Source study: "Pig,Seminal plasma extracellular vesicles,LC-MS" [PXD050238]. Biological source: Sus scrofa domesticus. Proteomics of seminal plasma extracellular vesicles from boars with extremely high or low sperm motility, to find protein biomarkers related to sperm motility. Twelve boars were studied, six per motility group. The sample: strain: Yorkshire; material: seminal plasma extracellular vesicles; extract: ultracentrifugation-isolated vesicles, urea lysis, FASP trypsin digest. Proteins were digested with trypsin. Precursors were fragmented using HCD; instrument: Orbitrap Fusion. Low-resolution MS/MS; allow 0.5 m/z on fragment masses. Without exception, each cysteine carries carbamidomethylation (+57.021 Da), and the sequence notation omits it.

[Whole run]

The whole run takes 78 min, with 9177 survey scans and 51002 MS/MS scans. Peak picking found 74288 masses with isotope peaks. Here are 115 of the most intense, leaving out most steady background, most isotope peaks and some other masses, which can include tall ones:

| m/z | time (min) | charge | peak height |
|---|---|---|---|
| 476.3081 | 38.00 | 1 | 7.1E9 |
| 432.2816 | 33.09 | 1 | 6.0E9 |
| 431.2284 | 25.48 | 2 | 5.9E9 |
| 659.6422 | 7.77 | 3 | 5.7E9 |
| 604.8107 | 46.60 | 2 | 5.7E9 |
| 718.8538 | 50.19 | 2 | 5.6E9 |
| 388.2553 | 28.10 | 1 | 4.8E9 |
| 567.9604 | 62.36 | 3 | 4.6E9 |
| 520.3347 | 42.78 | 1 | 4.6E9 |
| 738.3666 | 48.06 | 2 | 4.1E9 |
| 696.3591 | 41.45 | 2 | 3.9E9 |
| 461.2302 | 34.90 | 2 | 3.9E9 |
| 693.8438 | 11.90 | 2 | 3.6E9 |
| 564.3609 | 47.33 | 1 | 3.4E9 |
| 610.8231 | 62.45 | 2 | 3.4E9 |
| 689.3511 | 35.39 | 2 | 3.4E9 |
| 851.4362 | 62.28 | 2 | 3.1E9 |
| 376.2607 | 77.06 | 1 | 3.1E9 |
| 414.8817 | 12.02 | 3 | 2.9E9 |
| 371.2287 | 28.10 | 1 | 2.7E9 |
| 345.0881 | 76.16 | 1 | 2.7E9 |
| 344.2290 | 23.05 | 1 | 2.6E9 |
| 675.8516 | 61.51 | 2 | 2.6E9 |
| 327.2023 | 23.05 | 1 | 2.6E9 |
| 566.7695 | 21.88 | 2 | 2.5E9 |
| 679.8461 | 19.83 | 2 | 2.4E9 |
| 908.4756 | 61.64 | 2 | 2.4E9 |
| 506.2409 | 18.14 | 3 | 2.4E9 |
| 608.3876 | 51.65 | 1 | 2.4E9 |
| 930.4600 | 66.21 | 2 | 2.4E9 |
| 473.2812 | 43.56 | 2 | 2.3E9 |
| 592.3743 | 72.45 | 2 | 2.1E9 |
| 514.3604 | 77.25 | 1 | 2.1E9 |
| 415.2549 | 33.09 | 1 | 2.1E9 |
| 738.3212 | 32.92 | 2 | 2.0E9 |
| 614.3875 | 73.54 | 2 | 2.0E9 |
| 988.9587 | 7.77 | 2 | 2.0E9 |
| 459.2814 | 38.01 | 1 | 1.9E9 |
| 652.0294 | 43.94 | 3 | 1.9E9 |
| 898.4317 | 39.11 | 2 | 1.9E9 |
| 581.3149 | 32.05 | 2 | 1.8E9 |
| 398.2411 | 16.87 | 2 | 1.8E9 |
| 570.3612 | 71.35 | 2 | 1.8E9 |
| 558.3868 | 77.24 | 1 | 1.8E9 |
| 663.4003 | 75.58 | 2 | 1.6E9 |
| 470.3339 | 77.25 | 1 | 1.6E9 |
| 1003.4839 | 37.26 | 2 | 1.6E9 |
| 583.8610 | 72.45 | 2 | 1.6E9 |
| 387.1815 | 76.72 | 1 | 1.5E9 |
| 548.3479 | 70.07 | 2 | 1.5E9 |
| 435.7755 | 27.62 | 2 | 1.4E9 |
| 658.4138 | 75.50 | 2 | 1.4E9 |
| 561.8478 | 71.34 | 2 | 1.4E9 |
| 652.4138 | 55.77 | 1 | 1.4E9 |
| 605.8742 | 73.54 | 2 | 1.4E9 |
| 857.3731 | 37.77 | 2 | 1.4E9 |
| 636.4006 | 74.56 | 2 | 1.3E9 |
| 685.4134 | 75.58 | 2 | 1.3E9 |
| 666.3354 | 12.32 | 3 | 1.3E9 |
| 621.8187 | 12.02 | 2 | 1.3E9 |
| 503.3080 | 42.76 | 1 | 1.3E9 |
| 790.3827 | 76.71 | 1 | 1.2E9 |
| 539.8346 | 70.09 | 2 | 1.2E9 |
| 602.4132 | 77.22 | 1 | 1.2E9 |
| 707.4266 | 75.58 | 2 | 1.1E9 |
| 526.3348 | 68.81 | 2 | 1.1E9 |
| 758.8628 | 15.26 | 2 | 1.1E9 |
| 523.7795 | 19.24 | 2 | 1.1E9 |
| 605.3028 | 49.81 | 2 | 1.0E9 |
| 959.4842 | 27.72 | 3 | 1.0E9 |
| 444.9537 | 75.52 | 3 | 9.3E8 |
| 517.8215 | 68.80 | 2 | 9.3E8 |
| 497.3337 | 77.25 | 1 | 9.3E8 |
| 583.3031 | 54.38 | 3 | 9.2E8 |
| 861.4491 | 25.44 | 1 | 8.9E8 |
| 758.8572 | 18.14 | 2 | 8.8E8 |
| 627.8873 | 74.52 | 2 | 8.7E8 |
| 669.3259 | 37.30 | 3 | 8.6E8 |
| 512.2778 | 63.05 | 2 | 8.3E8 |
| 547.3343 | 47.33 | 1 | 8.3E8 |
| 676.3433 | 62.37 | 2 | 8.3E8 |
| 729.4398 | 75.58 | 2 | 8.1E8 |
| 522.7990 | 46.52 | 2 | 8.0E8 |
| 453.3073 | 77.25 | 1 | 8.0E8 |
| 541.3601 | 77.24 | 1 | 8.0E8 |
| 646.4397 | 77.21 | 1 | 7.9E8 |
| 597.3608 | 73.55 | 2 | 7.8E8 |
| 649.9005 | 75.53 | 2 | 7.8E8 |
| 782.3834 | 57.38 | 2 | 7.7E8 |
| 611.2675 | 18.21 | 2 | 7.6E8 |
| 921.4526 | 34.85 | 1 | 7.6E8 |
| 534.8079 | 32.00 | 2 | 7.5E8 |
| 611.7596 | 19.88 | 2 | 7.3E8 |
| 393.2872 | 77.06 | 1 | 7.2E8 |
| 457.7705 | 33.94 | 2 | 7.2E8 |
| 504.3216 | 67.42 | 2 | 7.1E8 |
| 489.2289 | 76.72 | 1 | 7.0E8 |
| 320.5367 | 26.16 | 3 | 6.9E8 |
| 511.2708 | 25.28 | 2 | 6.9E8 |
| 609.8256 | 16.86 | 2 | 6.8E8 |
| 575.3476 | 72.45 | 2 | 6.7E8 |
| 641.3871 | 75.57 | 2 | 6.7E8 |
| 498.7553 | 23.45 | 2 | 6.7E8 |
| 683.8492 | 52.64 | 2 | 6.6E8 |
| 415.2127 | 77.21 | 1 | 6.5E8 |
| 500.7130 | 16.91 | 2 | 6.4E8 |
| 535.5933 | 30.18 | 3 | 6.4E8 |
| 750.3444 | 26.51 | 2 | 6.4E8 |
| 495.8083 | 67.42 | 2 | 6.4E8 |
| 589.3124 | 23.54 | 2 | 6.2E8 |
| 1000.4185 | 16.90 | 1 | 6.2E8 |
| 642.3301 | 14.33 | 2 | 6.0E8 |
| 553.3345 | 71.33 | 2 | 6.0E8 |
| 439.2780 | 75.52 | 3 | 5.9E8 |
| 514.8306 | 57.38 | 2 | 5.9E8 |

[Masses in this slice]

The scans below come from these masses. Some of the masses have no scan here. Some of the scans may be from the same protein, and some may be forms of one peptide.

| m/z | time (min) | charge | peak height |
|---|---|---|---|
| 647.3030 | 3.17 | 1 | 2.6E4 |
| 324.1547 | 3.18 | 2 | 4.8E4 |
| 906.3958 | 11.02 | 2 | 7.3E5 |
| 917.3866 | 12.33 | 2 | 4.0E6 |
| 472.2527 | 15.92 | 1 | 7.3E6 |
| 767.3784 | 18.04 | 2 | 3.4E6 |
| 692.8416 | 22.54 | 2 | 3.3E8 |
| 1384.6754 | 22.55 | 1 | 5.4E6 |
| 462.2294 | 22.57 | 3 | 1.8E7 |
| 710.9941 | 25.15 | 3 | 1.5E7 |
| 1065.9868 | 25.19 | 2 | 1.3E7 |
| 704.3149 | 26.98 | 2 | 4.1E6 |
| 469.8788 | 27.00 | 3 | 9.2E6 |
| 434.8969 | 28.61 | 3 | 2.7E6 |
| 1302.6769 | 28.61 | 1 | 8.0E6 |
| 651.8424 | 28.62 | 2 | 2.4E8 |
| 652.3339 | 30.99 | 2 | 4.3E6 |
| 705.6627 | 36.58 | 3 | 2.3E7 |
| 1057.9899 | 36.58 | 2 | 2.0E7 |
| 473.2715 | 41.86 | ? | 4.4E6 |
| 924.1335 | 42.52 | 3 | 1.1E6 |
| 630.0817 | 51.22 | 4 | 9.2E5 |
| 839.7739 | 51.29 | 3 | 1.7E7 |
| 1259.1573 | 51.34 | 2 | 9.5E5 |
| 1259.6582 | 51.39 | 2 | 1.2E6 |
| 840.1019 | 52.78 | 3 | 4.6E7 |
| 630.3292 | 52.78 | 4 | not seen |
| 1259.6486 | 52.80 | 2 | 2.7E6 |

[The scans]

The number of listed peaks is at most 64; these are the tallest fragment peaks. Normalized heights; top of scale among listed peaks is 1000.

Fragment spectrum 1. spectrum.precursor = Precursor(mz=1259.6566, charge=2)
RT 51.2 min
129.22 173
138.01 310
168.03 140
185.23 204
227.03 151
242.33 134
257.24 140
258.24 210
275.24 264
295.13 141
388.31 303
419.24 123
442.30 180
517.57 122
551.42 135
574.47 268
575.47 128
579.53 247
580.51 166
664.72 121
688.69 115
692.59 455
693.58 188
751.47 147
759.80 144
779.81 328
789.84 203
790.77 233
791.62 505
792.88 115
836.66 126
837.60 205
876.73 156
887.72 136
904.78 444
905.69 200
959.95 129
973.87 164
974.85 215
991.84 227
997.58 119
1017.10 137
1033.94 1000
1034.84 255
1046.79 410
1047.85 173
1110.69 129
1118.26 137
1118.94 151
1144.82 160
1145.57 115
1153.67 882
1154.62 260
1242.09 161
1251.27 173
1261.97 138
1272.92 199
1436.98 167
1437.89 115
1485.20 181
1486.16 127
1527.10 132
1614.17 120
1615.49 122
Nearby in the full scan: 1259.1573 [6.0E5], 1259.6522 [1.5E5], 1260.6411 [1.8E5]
What each peak is: y_9 (1033.94) | b_7 (791.62) | b_8 (904.78) | y_3 (388.31) | y_5 (574.47) | y_2 (275.24) | y_9 13C (1034.84) | b_9 (991.84) | b_9-NH3 (974.85) | a_2 (185.23) | y_7 (789.84) | b_8 13C (905.69) | b_14 (1485.20) | b_9-H2O (973.87) | a_8 (876.73) | b_8-NH3 (887.72) | y_14 (1527.10) | y_5 13C (575.47) | b_14 13C (1486.16) | y_4 (517.57) | y_15 (1614.17) | y_6 (688.69)
Call: VIPSQEHLSGPLPEPFTNGEIQK isolated at M+1
Assignment confidence: 98%
Lower-ranked matches: n/a
Protein: Na(+)/H(+) exchange regulatory cofactor NHE-RF (NHERF1, A0A4X1SHQ2)

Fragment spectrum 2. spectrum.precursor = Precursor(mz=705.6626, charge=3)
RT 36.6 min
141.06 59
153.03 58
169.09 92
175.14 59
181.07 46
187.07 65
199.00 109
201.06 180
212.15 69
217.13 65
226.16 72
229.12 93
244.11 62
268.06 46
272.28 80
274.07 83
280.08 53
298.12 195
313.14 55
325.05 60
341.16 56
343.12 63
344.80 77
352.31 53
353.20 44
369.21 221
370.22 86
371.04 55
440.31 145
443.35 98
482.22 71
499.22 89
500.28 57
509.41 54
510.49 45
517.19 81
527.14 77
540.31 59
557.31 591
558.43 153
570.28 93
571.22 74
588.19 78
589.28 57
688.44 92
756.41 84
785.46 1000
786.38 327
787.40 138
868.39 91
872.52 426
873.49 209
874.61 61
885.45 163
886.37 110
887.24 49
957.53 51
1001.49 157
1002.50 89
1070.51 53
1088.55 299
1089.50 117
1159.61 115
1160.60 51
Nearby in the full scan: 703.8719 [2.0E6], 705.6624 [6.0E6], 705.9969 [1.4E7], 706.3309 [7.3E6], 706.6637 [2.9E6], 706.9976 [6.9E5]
What each peak is: y_7 (785.46) | y_5 (557.31) | y_8 (872.52) | y_7 13C (786.38) | y_10 (1088.55) | y_8 13C (873.49) | b_9 (885.45) | y_9 (1001.49) | y_5 13C (558.43) | y_10 13C (1089.50) | y_11 (1159.61) | b_9 13C (886.37) | b_9++ or y_4-NH3 (443.35) | y_2-NH3 (229.12) | b_6-H2O (570.28) | y_6 (688.44) | b_9-NH3 (868.39) | b_5-H2O (499.22) | y_9 13C (1002.50) | b_8 (756.41) | b_5 (517.19) | b_6 (588.19) | y_6++ (344.80) | b_2-H2O (226.16) | b_2 (244.11) | y_1 (175.14) | y_5-NH3 (540.31) | y_3-H2O (341.16) | b_3-H2O (313.14) | y_10-H2O (1070.51) | y_11 13C (1160.60)
Call: ENSGEAPAEAASESPMPTLAR
Assignment confidence: 99%
Lower-ranked matches: n/a
Protein: Na(+)/H(+) exchange regulatory cofactor NHE-RF (NHERF1, A0A4X1SHQ2)

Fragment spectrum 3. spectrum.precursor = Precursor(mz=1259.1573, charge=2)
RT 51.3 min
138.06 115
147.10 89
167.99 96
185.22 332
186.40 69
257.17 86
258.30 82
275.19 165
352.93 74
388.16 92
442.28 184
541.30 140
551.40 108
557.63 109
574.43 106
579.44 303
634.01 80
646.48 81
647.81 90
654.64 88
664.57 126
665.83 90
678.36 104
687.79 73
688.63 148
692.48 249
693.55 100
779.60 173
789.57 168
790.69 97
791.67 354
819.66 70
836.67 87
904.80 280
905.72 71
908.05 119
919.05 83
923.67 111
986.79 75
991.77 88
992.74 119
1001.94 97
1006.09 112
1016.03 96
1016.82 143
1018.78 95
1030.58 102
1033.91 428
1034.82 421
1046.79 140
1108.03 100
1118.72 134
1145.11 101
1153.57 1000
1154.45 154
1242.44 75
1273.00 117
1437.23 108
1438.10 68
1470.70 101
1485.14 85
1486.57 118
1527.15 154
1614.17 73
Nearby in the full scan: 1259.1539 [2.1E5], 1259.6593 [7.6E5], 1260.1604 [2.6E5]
What each peak is: y_21++ (1153.57) | y_9 (1033.91) | b_7 (791.67) | a_2 (185.22) | b_8 (904.80) | y_7 (789.57) | y_2 (275.19) | y_14 (1527.15) | y_6 (688.63) | y_9-NH3 (1016.82) | y_5 (574.43) | b_10-H2O (1030.58) | y_7 13C (790.69) | y_1 (147.10) | b_6 (654.64) | b_9 (991.77) | b_14 (1485.14) | y_15 (1614.17) | b_8 13C (905.72)
Call: VIPSQEHLSGPLPEPFTNGEIQK
Assignment confidence: 99%
Lower-ranked matches: n/a
Protein: Na(+)/H(+) exchange regulatory cofactor NHE-RF (NHERF1, A0A4X1SHQ2)

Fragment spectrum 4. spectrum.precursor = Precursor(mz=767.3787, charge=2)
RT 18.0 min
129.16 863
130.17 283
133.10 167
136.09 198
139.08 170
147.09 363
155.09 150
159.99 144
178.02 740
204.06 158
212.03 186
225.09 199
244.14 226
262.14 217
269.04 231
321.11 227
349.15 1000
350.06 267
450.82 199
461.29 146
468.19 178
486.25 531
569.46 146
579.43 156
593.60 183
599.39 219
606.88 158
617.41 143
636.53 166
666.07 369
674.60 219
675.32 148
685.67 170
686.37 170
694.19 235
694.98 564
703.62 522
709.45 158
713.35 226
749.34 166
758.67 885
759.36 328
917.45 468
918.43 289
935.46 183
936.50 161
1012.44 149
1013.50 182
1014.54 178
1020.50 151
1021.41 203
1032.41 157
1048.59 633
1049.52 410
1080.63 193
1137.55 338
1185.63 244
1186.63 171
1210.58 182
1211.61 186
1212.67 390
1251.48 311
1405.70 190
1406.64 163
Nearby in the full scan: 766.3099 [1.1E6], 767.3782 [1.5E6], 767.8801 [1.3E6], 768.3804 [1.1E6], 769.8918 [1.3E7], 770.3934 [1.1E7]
What each peak is: y_3 (349.15) | p-H2O++ (758.67) | y_1-H2O (129.16) | b_10 (1048.59) | y_4 (486.25) | y_13++ (703.62) | y_8 (917.45) | b_10 13C (1049.52) | y_1 (147.09) | y_10 (1137.55) | p-NH3++ (759.36) | y_11 (1251.48) | y_3 13C (350.06) | b_11 (1185.63) | y_2-H2O (244.14) | y_6 (713.35) | y_5 or b_6-H2O (599.39) | y_2 (262.14) | imm(Y) (136.09) | y_9 (1080.63) | y_13 (1405.70) | b_9 (935.46) | y_4-H2O or b_9++ (468.19) | b_11 13C (1186.63) | y_13 13C (1406.64) | a_10 (1020.50) | y_10++ (569.46) | b_6 or y_11-H2O++ (617.41)
Call: KGPNGYGFNLHSDK
Assignment confidence: 99%
Lower-ranked matches: n/a
Protein: Na(+)/H(+) exchange regulatory cofactor NHE-RF (NHERF1, A0A4X1SHQ2)

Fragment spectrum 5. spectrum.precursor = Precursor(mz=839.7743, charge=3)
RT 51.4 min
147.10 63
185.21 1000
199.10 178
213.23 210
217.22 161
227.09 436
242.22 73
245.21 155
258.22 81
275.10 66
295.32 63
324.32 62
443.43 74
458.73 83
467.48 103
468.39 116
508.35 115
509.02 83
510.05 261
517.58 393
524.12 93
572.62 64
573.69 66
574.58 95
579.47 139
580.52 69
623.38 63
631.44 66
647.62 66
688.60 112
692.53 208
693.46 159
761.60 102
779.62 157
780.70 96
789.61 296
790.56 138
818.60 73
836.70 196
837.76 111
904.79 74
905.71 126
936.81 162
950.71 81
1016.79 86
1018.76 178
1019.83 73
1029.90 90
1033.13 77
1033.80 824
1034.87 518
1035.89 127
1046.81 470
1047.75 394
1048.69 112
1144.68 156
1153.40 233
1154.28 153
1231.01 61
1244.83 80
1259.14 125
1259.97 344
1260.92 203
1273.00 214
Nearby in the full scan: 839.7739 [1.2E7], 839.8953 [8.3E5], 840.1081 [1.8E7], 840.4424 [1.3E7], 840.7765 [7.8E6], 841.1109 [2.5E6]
The same neutral mass as scan 3, in a different charge state and at about the same time. Recurring here: scan 3's b_8, y_5, y_6, y_7, y_9 and y_21++.
What each peak is: a_2 (185.21) | y_9 (1033.80) | y_9 13C (1034.87) | y_4 (517.58) | y_11 (1259.97) | y_7 (789.61) | y_21++ (1153.40) | b_2 (213.23) | y_11 13C (1260.92) | y_8 (936.81) | y_7 13C (790.56) | y_6 (688.60) | y_5 (574.58) | y_9-NH3 (1016.79) | b_8 (904.79) | b_11++ (573.69)
Call: VIPSQEHLSGPLPEPFTNGEIQK
Assignment confidence: 99%
Lower-ranked matches: n/a
Protein: Na(+)/H(+) exchange regulatory cofactor NHE-RF (NHERF1, A0A4X1SHQ2)

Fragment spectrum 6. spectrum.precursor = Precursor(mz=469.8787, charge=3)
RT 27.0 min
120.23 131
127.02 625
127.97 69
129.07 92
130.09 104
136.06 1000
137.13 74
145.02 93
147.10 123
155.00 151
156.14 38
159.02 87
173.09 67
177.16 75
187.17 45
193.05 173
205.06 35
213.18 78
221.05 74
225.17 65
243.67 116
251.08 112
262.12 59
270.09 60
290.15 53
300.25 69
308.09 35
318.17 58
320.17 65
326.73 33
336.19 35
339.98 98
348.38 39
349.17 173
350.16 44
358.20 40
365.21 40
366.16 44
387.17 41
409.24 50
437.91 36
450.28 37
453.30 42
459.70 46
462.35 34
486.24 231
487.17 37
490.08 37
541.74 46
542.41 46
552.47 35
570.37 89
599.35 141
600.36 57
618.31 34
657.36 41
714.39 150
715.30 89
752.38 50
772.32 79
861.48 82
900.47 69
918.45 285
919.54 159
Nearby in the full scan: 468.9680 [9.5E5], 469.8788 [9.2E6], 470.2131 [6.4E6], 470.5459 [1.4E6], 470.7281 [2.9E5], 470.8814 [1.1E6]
Relative to scan 4, the neutral mass is about 126.13 Da lighter. Shared peaks include scan 4's y_1, y_2, y_3 and y_4.
What each peak is: imm(Y) (136.06) | a_2 (127.02) | y_8 (918.45) | y_4 (486.24) | y_3 (349.17) | y_8 13C (919.54) | b_2 (155.00) | y_6 (714.39) | y_5 (599.35) | imm(F) (120.23) | y_1 (147.10) | y_4++ (243.67) | y_1-NH3 (130.09) | y_1-H2O (129.07) | y_6 13C (715.30) | y_7 (861.48) | y_8-H2O (900.47) | b_3 (270.09) | y_2 (262.12) | y_5 13C (600.36) | y_8++ (459.70) | y_3 13C (350.16) | y_4 13C (487.17)
Call: GPN(deam)GYGFN(deam)LHSDK
Assignment confidence: 70%
Lower-ranked matches: something unlisted, probability 30%
Protein: Na(+)/H(+) exchange regulatory cofactor NHE-RF (NHERF1, A0A4X1SHQ2), if the peptide is right

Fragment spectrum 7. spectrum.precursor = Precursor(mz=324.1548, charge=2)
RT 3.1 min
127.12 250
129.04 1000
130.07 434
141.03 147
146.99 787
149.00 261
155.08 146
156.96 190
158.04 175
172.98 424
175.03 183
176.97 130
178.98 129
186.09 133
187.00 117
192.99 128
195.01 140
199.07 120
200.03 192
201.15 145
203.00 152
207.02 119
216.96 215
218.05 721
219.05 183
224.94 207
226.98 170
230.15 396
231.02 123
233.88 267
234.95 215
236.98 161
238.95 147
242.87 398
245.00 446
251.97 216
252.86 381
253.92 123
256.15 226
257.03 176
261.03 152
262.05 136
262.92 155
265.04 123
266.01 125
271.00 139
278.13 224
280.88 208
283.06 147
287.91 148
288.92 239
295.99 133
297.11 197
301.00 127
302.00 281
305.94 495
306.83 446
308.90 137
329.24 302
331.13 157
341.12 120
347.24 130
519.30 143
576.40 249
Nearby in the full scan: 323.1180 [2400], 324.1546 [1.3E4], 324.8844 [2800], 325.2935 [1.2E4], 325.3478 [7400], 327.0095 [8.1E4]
What each peak is: b_2 (129.04) | y_1 (146.99) | y_2 (218.05) | y_6 (576.40) | b_4-H2O (283.06) | y_5 (519.30) | b_3 (186.09) | y_3 (347.24) | b_4 (301.00)
Call: AGGDEAK
Assignment confidence: 98%
Lower-ranked matches: n/a
Protein: Na(+)/H(+) exchange regulatory cofactor NHE-RF (NHERF1, A0A4X1SHQ2)

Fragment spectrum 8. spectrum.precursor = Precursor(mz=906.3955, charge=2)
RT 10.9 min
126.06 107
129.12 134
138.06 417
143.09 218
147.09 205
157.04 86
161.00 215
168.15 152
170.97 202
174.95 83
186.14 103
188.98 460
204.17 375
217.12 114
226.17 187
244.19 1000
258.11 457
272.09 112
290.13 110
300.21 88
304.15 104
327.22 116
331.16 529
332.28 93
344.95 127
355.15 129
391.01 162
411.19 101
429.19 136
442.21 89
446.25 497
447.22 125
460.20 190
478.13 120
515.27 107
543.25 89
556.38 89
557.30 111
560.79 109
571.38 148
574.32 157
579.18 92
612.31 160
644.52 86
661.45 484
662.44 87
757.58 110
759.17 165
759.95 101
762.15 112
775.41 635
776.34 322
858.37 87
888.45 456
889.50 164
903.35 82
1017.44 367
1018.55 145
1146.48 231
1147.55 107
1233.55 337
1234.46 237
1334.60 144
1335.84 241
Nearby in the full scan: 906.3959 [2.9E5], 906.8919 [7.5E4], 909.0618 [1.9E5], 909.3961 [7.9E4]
What each peak is: y_2 (244.19) | y_7 (775.41) | y_3 (331.16) | y_4 (446.25) | y_6 (661.45) | b_2 (188.98) | b_3-H2O (258.11) | y_8 (888.45) | y_9 (1017.44) | y_11 (1233.55) | y_7 13C (776.34) | y_11 13C (1234.46) | y_10 (1146.48) | a_2 (161.00) | y_1 (147.09) | b_2-H2O (170.97) | b_5-H2O (460.20) | y_2-H2O (226.17) | y_8 13C (889.50) | y_5 (574.32) | y_9 13C (1018.55) | y_12 (1334.60) | y_4-NH3 (429.19) | y_1-H2O (129.12) | y_4 13C (447.22) | b_5 (478.13) | y_5-NH3 (557.30) | y_10 13C (1147.55) | b_6 (579.18) | y_6 13C (662.44)
Call: STSSDTSEELNSQDSPK
Assignment confidence: 99%
Lower-ranked matches: n/a
Protein: Na(+)/H(+) exchange regulatory cofactor NHE-RF (NHERF1, A0A4X1SHQ2)

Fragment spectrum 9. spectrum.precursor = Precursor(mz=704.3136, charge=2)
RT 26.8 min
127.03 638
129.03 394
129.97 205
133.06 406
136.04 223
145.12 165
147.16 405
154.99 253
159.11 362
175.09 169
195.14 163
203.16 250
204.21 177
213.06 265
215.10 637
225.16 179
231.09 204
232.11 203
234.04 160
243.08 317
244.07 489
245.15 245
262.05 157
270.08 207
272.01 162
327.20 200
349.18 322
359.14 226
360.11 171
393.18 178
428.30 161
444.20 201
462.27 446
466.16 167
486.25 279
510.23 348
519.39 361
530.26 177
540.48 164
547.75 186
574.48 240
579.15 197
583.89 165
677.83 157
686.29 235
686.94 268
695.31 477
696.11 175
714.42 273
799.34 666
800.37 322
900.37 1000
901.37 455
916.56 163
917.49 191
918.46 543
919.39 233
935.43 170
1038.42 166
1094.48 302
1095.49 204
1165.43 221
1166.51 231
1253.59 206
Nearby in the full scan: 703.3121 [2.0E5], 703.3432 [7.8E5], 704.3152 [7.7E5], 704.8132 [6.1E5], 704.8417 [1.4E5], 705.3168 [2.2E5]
Relative to scan 4, this peptide measures about 126.13 Da lighter. Recurring here: that scan's y_1, y_2, y_3 and y_4.
What each peak is: a_2 (127.03) | y_8 (918.46) | p-H2O++ (695.31) | a_5 (462.27) | y_1 (147.16) | y_1-H2O (129.03) | y_3 (349.18) | y_4 (486.25) | y_6 (714.42) | b_2 (154.99) | y_8 13C (919.39) | imm(Y) (136.04) | b_3 (270.08) | y_11 (1253.59) | b_4 (327.20) | b_6-NH3 or b_10++ (530.26) | y_2 (262.05)
Call: GPN(deam)GYGFN(deam)LHSDK
Assignment confidence: 99%
Lower-ranked matches: n/a
Protein: Na(+)/H(+) exchange regulatory cofactor NHE-RF (NHERF1, A0A4X1SHQ2)

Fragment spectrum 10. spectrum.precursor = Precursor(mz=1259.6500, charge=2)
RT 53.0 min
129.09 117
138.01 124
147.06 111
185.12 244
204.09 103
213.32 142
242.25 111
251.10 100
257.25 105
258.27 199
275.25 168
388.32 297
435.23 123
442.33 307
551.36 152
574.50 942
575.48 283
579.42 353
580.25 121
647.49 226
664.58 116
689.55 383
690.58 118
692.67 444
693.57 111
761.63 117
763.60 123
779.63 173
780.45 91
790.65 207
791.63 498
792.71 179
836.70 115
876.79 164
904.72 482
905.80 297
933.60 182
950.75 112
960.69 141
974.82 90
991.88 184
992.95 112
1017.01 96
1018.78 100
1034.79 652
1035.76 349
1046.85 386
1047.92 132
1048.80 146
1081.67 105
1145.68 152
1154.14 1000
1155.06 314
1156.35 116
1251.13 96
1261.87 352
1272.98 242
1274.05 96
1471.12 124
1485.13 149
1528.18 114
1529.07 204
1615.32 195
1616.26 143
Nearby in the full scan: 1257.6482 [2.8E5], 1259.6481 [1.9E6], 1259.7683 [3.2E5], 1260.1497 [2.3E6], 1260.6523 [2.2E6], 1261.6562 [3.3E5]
Against scan 5, the neutral mass is about 0.98 Da heavier. Shared peaks include scan 5's b_2, b_8 and y_5.
What each peak is: y_5 (574.50) | y_9 (1034.79) | b_7 (791.63) | b_8 (904.72) | y_6 (689.55) | y_9 13C (1035.76) | b_8 13C (905.80) | y_3 (388.32) | y_5 13C (575.48) | y_7 (790.65) | y_2-NH3 (258.27) | b_7 13C (792.71) | y_2 (275.25) | a_8 (876.79) | b_11 or y_10-H2O (1145.68) | b_10 (1048.80) | b_2 (213.32) | a_7 (763.60) | y_6 13C (690.58) | p-H2O++ (1251.13) | b_9-NH3 (974.82)
Call: VIPSQEHLSGPLPEPFTN(deam)GEIQK
Assignment confidence: 95%
Lower-ranked matches: n/a
Protein: Na(+)/H(+) exchange regulatory cofactor NHE-RF (NHERF1, A0A4X1SHQ2)

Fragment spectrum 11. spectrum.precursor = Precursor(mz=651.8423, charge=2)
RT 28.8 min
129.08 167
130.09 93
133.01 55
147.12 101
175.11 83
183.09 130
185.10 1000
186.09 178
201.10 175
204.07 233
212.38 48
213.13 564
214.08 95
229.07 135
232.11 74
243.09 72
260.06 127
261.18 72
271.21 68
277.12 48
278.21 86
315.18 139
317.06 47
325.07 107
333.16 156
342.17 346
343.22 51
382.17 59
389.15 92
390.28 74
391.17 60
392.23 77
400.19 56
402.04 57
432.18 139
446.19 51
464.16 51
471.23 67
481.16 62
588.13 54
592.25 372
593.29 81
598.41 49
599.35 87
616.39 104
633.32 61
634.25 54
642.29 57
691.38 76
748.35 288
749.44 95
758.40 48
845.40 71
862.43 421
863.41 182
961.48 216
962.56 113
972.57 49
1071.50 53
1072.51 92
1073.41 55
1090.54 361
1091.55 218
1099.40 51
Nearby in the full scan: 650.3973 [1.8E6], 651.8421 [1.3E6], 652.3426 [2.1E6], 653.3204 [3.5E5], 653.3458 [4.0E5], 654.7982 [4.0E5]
What each peak is: a_2 (185.10) | b_2 (213.13) | y_8 (862.43) | y_5 (592.25) | y_10 (1090.54) | b_3 (342.17) | y_7 (748.35) | y_2 (204.07) | y_10 13C (1091.55) | y_9 (961.48) | y_8 13C (863.41) | y_1-H2O (129.08) | y_3 (333.16) | y_3-H2O (315.18) | y_4 (432.18) | y_9 13C (962.56) | y_1 (147.12) | y_7 13C (749.44) | y_10-H2O (1072.51) | y_5 13C (593.29) | y_6 (691.38) | y_8-NH3 (845.40) | y_9++ (481.16) | a_10 (1071.50) | b_10 (1099.40)
Call: IVEVNGVCVEGK
Assignment confidence: 99%
Lower-ranked matches: n/a
Protein: Na(+)/H(+) exchange regulatory cofactor NHE-RF (NHERF1, A0A4X1SHQ2)

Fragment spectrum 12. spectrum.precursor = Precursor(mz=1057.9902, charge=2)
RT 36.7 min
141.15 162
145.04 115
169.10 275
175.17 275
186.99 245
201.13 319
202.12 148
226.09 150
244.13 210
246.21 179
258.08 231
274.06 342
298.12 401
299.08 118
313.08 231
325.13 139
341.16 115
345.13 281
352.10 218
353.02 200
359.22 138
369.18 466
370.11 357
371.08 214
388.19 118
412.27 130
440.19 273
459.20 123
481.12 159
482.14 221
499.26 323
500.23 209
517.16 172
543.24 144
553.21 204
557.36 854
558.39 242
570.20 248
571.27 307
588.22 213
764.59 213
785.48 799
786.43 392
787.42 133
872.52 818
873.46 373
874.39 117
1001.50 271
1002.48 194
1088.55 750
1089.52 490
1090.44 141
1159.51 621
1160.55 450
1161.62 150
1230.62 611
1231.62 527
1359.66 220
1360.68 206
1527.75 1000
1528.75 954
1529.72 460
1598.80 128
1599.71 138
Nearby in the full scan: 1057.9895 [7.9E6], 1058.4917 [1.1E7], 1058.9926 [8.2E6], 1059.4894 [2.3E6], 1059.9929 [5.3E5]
The same neutral mass as scan 2, in a different charge state and at about the same time. The peaks in common include that scan's b_6, y_1, y_5, y_7, y_8, y_9, y_10 and y_11.
What each peak is: y_15 (1527.75) | y_15 13C (1528.75) | y_5 (557.36) | y_8 (872.52) | y_7 (785.48) | y_10 (1088.55) | y_11 (1159.51) | y_12 (1230.62) | y_12 13C (1231.62) | y_10 13C (1089.52) | y_11 13C (1160.55) | y_7 13C (786.43) | y_8 13C (873.46) | b_5-H2O (499.26) | b_6-NH3 or y_11-H2O++ (571.27) | y_1 (175.17) | y_9 (1001.50) | b_6-H2O (570.20) | y_5 13C (558.39) | b_3-H2O (313.08) | y_13 (1359.66) | b_6 (588.22) | y_15++ (764.59) | b_2 (244.13) | y_13 13C (1360.68) | y_9 13C (1002.48) | y_2 (246.21) | b_5 (517.16) | b_2-H2O (226.09) | y_16 13C (1599.71) | y_3 (359.22) | y_16 (1598.80) | b_4 (388.19) | y_3-H2O (341.16)
Call: ENSGEAPAEAASESPMPTLAR
Assignment confidence: 99%
Lower-ranked matches: n/a
Protein: Na(+)/H(+) exchange regulatory cofactor NHE-RF (NHERF1, A0A4X1SHQ2)

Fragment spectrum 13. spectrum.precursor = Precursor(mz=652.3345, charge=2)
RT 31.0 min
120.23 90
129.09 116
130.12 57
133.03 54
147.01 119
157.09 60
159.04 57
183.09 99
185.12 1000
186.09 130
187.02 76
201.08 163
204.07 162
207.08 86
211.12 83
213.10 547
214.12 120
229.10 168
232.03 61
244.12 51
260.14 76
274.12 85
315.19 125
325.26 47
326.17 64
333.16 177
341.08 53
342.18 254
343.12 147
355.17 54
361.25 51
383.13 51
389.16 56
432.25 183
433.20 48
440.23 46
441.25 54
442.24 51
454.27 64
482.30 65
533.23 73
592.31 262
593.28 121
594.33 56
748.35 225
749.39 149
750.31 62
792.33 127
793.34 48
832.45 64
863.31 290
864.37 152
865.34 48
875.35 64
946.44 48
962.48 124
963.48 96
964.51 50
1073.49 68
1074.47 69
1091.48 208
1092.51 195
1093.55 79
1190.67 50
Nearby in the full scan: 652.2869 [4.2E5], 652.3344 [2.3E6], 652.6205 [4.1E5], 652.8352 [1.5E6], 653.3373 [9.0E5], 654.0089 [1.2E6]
Against scan 11, this peptide measures about 0.98 Da heavier. Recurring here: scan 11's b_2, b_3, y_1, y_2, y_3, y_4, y_5 and y_7.
What each peak is: a_2 (185.12) | b_2 (213.10) | y_8 (863.31) | y_5 (592.31) | b_3 (342.18) | y_7 (748.35) | y_10 (1091.48) | y_4 (432.25) | y_3 (333.16) | y_2 (204.07) | y_8 13C (864.37) | y_3-H2O (315.19) | y_9 (962.48) | y_5 13C (593.28) | y_1 (147.01) | y_1-H2O (129.09) | y_9 13C (963.48) | y_10-NH3 (1074.47) | y_10-H2O (1073.49) | b_4 (441.25) | y_11 (1190.67) | y_4 13C (433.20)
Call: IVEVN(deam)GVCVEGK
Assignment confidence: 90%
Lower-ranked matches: n/a
Protein: Na(+)/H(+) exchange regulatory cofactor NHE-RF (NHERF1, A0A4X1SHQ2)

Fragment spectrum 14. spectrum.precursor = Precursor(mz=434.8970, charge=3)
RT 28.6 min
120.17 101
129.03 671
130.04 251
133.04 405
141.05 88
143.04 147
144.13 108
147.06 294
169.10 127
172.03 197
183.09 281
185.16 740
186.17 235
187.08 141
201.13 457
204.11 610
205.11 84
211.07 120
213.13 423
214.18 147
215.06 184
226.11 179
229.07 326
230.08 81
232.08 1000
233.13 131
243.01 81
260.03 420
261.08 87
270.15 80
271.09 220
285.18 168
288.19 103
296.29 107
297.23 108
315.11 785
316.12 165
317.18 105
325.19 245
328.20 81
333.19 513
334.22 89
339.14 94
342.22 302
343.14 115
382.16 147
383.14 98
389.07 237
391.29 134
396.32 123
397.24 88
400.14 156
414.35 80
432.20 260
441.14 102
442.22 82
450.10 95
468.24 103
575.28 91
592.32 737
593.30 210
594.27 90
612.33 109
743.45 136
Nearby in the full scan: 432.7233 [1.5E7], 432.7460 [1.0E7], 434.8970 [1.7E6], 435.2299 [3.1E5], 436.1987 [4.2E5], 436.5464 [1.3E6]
The same neutral mass as scan 11, in a different charge state and at about the same time. The peaks in common include scan 11's b_2, b_3, y_1, y_2, y_3, y_4 and y_5.
What each peak is: a_2 (185.16) | y_5 (592.32) | y_1-H2O (129.03) | y_2 (204.11) | y_3 (333.19) | b_2 (213.13) | b_3 (342.22) | y_1 (147.06) | y_4 (432.20) | y_5 13C (593.30) | b_6 (612.33) | y_4-H2O (414.35)
Call: IVEVNGVCVEGK
Assignment confidence: 99%
Lower-ranked matches: n/a
Protein: Na(+)/H(+) exchange regulatory cofactor NHE-RF (NHERF1, A0A4X1SHQ2)

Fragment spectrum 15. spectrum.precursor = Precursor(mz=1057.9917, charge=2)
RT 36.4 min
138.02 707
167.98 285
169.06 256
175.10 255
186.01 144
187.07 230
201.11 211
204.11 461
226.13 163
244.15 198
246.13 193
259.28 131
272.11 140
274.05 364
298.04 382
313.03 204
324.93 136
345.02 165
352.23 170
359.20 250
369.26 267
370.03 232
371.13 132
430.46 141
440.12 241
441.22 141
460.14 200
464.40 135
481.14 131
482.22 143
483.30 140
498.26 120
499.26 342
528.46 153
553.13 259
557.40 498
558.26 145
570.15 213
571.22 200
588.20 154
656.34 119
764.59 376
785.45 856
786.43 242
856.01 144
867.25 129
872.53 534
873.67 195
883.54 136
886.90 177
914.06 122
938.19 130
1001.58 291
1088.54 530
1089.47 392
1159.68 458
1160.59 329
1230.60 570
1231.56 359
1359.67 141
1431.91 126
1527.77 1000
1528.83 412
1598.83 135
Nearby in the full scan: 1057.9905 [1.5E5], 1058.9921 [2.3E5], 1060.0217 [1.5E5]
Same neutral mass as scan 2, at another charge and at about the same time. Recurring here: scan 2's b_6, y_1, y_5, y_7, y_8, y_9, y_10 and y_11.
What each peak is: y_15 (1527.77) | y_7 (785.45) | y_12 (1230.60) | y_8 (872.53) | y_10 (1088.54) | y_5 (557.40) | y_11 (1159.68) | y_15 13C (1528.83) | y_10 13C (1089.47) | y_15++ (764.59) | y_12 13C (1231.56) | b_5-H2O (499.26) | y_11 13C (1160.59) | y_9 (1001.58) | y_1 (175.10) | y_3 (359.20) | y_7 13C (786.43) | b_6-H2O (570.15) | b_3-H2O (313.03) | b_2 (244.15) | y_8 13C (873.67) | y_2 (246.13) | b_2-H2O (226.13) | b_6 (588.20) | y_5 13C (558.26) | y_13 (1359.67) | y_16 (1598.83)
Call: ENSGEAPAEAASESPMPTLAR
Assignment confidence: 99%
Lower-ranked matches: n/a
Protein: Na(+)/H(+) exchange regulatory cofactor NHE-RF (NHERF1, A0A4X1SHQ2)

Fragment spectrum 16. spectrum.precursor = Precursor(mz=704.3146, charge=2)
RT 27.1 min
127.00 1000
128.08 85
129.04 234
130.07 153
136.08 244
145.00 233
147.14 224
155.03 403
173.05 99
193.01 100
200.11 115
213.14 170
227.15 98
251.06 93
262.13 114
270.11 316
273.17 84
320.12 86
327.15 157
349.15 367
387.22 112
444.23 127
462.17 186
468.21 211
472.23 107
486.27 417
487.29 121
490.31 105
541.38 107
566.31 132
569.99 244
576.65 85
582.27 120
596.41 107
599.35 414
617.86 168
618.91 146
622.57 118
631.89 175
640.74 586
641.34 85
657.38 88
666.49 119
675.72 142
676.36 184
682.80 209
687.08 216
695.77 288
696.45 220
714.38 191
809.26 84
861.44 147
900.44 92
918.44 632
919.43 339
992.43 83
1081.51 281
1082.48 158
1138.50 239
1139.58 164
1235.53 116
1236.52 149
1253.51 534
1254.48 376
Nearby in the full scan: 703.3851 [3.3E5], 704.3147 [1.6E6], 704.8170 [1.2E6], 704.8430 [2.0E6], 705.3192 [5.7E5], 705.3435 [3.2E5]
Same precursor as scan 9 and at about the same time. Recurring here: that scan's b_4, y_1, y_2, y_3, y_4, y_6, y_8 and y_11.
What each peak is: a_2 (127.00) | y_8 (918.44) | y_11 (1253.51) | y_4 (486.27) | y_5 (599.35) | b_2 (155.03) | y_11 13C (1254.48) | y_3 (349.15) | y_8 13C (919.43) | b_3 (270.11) | y_9 (1081.51) | y_10++ (569.99) | imm(Y) (136.08) | y_10 (1138.50) | y_1-H2O (129.04) | y_1 (147.14) | y_4-H2O (468.21) | y_6 (714.38) | a_5 (462.17) | y_10 13C (1139.58) | y_9 13C (1082.48) | b_4 (327.15) | y_11-NH3 (1236.52) | y_7 (861.44) | y_4 13C (487.29) | y_5-NH3 (582.27) | y_11-H2O (1235.53) | y_2 (262.13) | b_5-H2O (472.23) | y_9++ (541.38) | b_5 (490.31) | y_8-H2O (900.44) | b_8 (809.26)
Call: GPN(deam)GYGFN(deam)LHSDK
Assignment confidence: 99%
Lower-ranked matches: n/a
Protein: Na(+)/H(+) exchange regulatory cofactor NHE-RF (NHERF1, A0A4X1SHQ2)

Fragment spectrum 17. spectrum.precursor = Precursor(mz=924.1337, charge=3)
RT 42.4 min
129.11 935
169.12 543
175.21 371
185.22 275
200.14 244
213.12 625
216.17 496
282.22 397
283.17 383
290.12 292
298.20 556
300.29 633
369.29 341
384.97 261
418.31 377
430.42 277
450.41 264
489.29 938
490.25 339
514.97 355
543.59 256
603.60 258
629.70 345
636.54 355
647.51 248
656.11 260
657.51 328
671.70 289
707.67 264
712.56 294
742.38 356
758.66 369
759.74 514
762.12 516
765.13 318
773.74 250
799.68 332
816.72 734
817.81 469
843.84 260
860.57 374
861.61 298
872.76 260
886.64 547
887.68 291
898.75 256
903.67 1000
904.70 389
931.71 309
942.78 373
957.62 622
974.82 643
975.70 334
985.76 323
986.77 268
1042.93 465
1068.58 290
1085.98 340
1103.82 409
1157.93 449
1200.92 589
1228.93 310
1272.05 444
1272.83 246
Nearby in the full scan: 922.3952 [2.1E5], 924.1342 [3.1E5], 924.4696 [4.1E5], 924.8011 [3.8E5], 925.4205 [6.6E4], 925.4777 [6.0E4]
What each peak is: y_8 (903.67) | y_7 (816.72) | y_9 (974.82) | b_11 (1200.92) | y_6 or b_7 (759.74) | y_7 13C (817.81) | y_12 (1272.05) | y_10 (1103.82) | y_8 13C (904.70) | y_1 (175.21) | b_10 (1085.98) | y_9 13C (975.70) | y_2 (290.12) | y_16++ (843.84) | b_10++ (543.59) | b_8-NH3 (898.75)
Call: SKPGQ(deam)FIRAVDPDSPAEASGLRAQ(deam)DR
Assignment confidence: 75%
Lower-ranked matches: something unlisted, probability 25%
Protein: Na(+)/H(+) exchange regulatory cofactor NHE-RF (NHERF1, A0A4X1SHQ2), if the peptide is right

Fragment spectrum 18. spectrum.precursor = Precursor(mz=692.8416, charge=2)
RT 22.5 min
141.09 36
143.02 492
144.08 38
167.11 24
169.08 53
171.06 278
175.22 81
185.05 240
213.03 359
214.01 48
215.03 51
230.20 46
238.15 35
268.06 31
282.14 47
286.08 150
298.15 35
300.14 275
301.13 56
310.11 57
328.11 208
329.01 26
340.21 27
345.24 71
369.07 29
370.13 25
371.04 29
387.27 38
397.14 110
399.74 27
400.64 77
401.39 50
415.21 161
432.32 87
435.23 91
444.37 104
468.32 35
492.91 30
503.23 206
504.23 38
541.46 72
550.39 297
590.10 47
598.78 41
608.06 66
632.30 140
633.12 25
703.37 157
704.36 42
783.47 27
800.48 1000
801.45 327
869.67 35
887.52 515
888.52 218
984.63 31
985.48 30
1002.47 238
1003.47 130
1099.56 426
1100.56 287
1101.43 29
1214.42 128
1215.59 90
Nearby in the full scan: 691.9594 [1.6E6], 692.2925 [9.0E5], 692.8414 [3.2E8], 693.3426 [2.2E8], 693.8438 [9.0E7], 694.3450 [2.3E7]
What each peak is: y_8 (800.48) | y_9 (887.52) | a_2 (143.02) | y_11 (1099.56) | y_8 13C (801.45) | y_11++ (550.39) | y_11 13C (1100.56) | b_2 (171.06) | y_10 (1002.47) | y_9 13C (888.52) | y_3-NH3 (328.11) | y_5 (503.23) | y_4-NH3 (415.21) | y_7 (703.37) | b_3 (286.08) | y_6 (632.30) | y_10 13C (1003.47) | y_12 (1214.42) | y_9++ (444.37) | y_9-H2O++ (435.23) | y_12 13C (1215.59) | y_4 (432.32) | y_1 (175.22) | y_8++ (400.64) | y_3 (345.24) | y_7 13C (704.36) | y_5 13C (504.23) | b_3-H2O (268.06) | y_8-NH3 (783.47) | y_6 13C (633.12)
Call: AVDPDSPAEASGLR
Assignment confidence: 99%
Lower-ranked matches: n/a
Protein: Na(+)/H(+) exchange regulatory cofactor NHE-RF (NHERF1, A0A4X1SHQ2)

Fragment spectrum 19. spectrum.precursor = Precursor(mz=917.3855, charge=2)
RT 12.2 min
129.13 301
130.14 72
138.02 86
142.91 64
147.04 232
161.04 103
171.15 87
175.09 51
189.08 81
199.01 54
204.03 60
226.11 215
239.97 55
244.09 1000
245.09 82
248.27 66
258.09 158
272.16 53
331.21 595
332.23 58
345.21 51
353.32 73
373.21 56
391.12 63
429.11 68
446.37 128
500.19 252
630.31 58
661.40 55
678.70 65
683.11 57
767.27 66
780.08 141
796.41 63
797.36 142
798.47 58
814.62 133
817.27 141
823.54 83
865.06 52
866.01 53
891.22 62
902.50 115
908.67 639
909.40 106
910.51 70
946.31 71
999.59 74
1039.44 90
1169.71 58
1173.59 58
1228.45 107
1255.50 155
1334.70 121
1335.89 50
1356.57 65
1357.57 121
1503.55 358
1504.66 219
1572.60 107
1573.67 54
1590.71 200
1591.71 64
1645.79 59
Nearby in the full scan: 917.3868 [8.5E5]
Relative to scan 8, the neutral mass is about 21.98 Da heavier. Recurring here: scan 8's b_2, y_1, y_2, y_3, y_4 and y_6. Moved by the same mass: that scan's y_11 to 1255.50, y_12 to 1356.57.
What each peak is: y_2 (244.09) | p-H2O++ (908.67) | y_3 (331.21) | b_14 (1503.55) | y_1-H2O (129.13) | y_9-H2O++ (500.19) | y_1 (147.04) | b_14 13C (1504.66) | y_2-H2O (226.11) | b_15 (1590.71) | b_3-H2O (258.09) | y_11 (1255.50) | y_14++ (780.08) | b_8 (817.27) | y_4 (446.37) | b_15-H2O (1572.60) | a_2 (161.04) | b_2-H2O (171.15) | y_15++ (823.54) | b_2 (189.08) | y_9-H2O (999.59) | b_9 (946.31) | y_4-NH3 (429.11) | y_12 (1356.57) | y_12++ (678.70) | b_15 13C (1591.71) | y_15 (1645.79) | b_11 (1173.59) | y_6 (661.40) | b_4-H2O (345.21)
Call: STSSDTSEELNSQDSPK + a sodium ion in place of a proton (+21.982 Da) (site open)
Assignment confidence: 90%
Lower-ranked matches: n/a
Protein: Na(+)/H(+) exchange regulatory cofactor NHE-RF (NHERF1, A0A4X1SHQ2)

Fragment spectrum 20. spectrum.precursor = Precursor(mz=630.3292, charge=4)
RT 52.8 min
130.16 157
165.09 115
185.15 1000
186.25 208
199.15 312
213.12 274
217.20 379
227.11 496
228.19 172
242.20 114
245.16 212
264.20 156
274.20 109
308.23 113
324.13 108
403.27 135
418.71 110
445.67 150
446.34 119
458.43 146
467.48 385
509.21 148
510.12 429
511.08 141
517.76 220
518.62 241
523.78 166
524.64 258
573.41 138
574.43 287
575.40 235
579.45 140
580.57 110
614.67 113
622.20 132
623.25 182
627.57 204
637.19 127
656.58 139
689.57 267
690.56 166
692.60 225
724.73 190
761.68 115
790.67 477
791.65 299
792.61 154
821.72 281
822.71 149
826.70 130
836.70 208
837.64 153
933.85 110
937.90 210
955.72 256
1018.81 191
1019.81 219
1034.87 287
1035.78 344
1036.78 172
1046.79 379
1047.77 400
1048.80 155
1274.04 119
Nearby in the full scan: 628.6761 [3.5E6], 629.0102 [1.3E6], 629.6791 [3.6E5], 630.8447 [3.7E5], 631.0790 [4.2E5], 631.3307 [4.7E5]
What each peak is: a_2 (185.15) | y_7 (790.67) | y_9 (1034.87) | y_5 (574.43) | y_6 (689.57) | y_8 (937.90) | b_11++ (573.41)
Call: VIPSQEHLSGPLPEPFTN(deam)GEIQK
Assignment confidence: 35%
Lower-ranked matches: VIPSQEHLSGPLPEPFTNGEIQ(deam)K, probability 35%; something unlisted, probability 30%
The doubt is over which residue is modified.
Protein: Na(+)/H(+) exchange regulatory cofactor NHE-RF (NHERF1, A0A4X1SHQ2), if the peptide is right

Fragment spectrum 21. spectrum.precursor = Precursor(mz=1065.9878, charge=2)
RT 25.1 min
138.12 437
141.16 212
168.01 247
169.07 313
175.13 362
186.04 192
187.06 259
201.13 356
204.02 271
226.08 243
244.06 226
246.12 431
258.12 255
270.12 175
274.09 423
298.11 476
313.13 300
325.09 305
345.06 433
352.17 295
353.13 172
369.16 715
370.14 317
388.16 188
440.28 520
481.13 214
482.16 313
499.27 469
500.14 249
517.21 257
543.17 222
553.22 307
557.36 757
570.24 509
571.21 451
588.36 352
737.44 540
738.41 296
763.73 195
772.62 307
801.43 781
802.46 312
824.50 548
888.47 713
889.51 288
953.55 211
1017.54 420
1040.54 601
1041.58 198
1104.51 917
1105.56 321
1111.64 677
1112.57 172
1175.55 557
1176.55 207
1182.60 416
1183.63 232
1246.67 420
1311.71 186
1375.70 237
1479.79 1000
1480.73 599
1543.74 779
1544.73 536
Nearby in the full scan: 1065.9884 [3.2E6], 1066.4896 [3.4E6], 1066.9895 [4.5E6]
Compared with scan 15, this peptide measures about 15.99 Da heavier. Recurring here: that scan's b_2, y_1, y_2 and y_5. Shifted by that mass: that scan's y_7 to 801.43, y_8 to 888.47, y_9 to 1017.54, y_10 to 1104.51, y_11 to 1175.55.
What each peak is: y_10 (1104.51) | y_7 (801.43) | y_15 (1543.74) | y_5 (557.36) | y_8 (888.47) | y_11 (1175.55) | y_15 13C (1544.73) | b_6-H2O (570.24) | b_5-H2O (499.27) | y_2 (246.12) | y_9 (1017.54) | y_12 (1246.67) | y_1 (175.13) | y_11++ or b_6 (588.36) | y_10 13C (1105.56) | y_7 13C (802.46) | y_15++ (772.62) | b_3-H2O (313.13) | y_8 13C (889.51) | b_5 (517.21) | b_2-H2O (226.08) | y_13 (1375.70) | b_2 (244.06) | y_11 13C (1176.55) | b_4 (388.16)
Call: ENSGEAPAEAASESPM(ox)PTLAR
Assignment confidence: 99%
Lower-ranked matches: n/a
Protein: Na(+)/H(+) exchange regulatory cofactor NHE-RF (NHERF1, A0A4X1SHQ2)

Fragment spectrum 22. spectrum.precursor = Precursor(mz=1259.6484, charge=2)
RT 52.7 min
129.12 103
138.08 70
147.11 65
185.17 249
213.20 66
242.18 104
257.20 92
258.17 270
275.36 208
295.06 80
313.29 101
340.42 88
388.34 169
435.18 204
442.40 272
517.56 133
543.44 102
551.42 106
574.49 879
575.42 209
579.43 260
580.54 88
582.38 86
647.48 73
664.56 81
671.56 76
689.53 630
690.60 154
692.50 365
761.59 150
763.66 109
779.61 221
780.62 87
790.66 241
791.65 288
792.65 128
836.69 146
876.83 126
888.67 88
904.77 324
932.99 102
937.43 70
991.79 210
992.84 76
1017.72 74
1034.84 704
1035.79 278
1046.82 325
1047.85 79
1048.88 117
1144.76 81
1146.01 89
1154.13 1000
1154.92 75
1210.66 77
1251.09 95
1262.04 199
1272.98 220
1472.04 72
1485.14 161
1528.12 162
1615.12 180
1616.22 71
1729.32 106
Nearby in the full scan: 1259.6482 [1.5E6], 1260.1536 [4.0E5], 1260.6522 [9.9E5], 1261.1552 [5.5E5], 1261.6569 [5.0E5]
Same precursor as scan 10 and at about the same time. The peaks in common include scan 10's b_8, b_10, y_2, y_3, y_5, y_6, y_7 and y_9.
What each peak is: y_5 (574.49) | y_9 (1034.84) | y_6 (689.53) | b_8 (904.77) | b_7 (791.65) | y_9 13C (1035.79) | y_7 (790.66) | b_9 (991.79) | y_5 13C (575.42) | y_2 (275.36) | y_15 (1615.12) | y_3 (388.34) | y_14 (1528.12) | b_14 (1485.14) | y_6 13C (690.60) | y_4 (517.56) | b_7 13C (792.65) | a_8 (876.83) | b_10 (1048.88) | a_7 (763.66) | b_16 (1729.32) | p-H2O++ (1251.09) | b_11 (1146.01) | y_6-H2O (671.56) | b_9 13C (992.84) | y_9-NH3 (1017.72) | y_15 13C (1616.22) | y_8 (937.43) | b_2 (213.20)
Call: VIPSQEHLSGPLPEPFTN(deam)GEIQK
Assignment confidence: 95%
Lower-ranked matches: n/a
Protein: Na(+)/H(+) exchange regulatory cofactor NHE-RF (NHERF1, A0A4X1SHQ2)

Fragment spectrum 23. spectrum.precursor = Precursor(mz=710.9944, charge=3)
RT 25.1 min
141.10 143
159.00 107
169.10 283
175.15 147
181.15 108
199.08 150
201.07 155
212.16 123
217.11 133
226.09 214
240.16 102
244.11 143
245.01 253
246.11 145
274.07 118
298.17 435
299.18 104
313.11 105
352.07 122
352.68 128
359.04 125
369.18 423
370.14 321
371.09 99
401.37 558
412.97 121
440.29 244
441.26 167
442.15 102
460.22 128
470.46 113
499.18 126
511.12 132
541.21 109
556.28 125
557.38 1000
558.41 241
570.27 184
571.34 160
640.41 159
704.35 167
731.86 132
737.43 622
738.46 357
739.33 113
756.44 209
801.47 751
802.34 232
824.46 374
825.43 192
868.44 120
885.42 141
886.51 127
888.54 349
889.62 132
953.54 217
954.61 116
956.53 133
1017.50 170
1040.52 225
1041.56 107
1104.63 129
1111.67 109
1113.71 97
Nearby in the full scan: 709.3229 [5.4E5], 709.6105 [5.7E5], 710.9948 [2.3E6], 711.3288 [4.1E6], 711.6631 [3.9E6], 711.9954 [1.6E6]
The same neutral mass as scan 21, at another charge and at about the same time. Recurring here: that scan's b_2, y_1, y_5, y_7, y_8, y_9 and y_10.
What each peak is: y_5 (557.38) | y_7 (801.47) | y_7++ (401.37) | y_8 (888.54) | y_5 13C (558.41) | y_7 13C (802.34) | b_2-H2O (226.09) | b_8 (756.44) | b_6-H2O (570.27) | y_9 (1017.50) | y_6 (704.35) | y_1 (175.15) | b_2 (244.11) | b_9 (885.42) | b_10 (956.53) | y_8 13C (889.62) | y_10 (1104.63) | y_4 (460.22) | y_6++ (352.68) | b_5-H2O (499.18) | b_3-H2O (313.11)
Call: ENSGEAPAEAASESPM(ox)PTLAR
Assignment confidence: 99%
Lower-ranked matches: n/a
Protein: Na(+)/H(+) exchange regulatory cofactor NHE-RF (NHERF1, A0A4X1SHQ2)

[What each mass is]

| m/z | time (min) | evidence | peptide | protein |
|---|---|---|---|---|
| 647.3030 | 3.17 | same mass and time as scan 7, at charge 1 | AGGDEAK | NHERF1 |
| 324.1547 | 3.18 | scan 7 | AGGDEAK | NHERF1 |
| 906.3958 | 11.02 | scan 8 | STSSDTSEELNSQDSPK | NHERF1 |
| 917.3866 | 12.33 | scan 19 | STSSDTSEELNSQDSPK + a sodium ion in place of a proton (+21.982 Da) (site open) | NHERF1 |
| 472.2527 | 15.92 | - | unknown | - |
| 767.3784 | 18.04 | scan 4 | KGPNGYGFNLHSDK | NHERF1 |
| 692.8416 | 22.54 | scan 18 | AVDPDSPAEASGLR | NHERF1 |
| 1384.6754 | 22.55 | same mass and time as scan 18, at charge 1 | AVDPDSPAEASGLR | NHERF1 |
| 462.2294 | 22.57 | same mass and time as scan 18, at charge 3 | AVDPDSPAEASGLR | NHERF1 |
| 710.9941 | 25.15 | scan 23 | ENSGEAPAEAASESPM(ox)PTLAR | NHERF1 |
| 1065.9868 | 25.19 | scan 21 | ENSGEAPAEAASESPM(ox)PTLAR | NHERF1 |
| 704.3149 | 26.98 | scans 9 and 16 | GPN(deam)GYGFN(deam)LHSDK | NHERF1 |
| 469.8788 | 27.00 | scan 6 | GPN(deam)GYGFN(deam)LHSDK (uncertain) | NHERF1, if the peptide is right |
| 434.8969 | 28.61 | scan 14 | IVEVNGVCVEGK | NHERF1 |
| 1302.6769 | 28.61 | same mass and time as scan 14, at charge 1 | IVEVNGVCVEGK | NHERF1 |
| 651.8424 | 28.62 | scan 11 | IVEVNGVCVEGK | NHERF1 |
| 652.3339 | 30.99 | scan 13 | IVEVN(deam)GVCVEGK | NHERF1 |
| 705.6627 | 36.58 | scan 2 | ENSGEAPAEAASESPMPTLAR | NHERF1 |
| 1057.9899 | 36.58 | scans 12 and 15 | ENSGEAPAEAASESPMPTLAR | NHERF1 |
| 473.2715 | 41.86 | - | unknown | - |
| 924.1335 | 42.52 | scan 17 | SKPGQ(deam)FIRAVDPDSPAEASGLRAQ(deam)DR (uncertain) | NHERF1, if the peptide is right |
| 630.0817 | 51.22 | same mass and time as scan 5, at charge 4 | VIPSQEHLSGPLPEPFTNGEIQK | NHERF1 |
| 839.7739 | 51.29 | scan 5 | VIPSQEHLSGPLPEPFTNGEIQK | NHERF1 |
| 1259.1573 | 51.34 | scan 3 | VIPSQEHLSGPLPEPFTNGEIQK | NHERF1 |
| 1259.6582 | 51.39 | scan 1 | VIPSQEHLSGPLPEPFTNGEIQK isolated at M+1 | NHERF1 |
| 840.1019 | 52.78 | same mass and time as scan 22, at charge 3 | VIPSQEHLSGPLPEPFTN(deam)GEIQK | NHERF1 |
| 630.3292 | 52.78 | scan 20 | VIPSQEHLSGPLPEPFTN(deam)GEIQK (only a guess) | NHERF1, if the peptide is right |
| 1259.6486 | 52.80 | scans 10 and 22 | VIPSQEHLSGPLPEPFTN(deam)GEIQK | NHERF1 |

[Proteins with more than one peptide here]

- Scans 1, 2, 3, 4, 5, 7, 8, 9, 10, 11, 12, 13, 14, 15, 16, 18, 19, 21, 22 and 23: 8 peptides of Na(+)/H(+) exchange regulatory cofactor NHE-RF (NHERF1, A0A4X1SHQ2). These scans cover residues 166-179, 188-201, 206-217, 228-234 and 251-311 of its 365 residues. Scans 6, 17 and 20 may belong here too.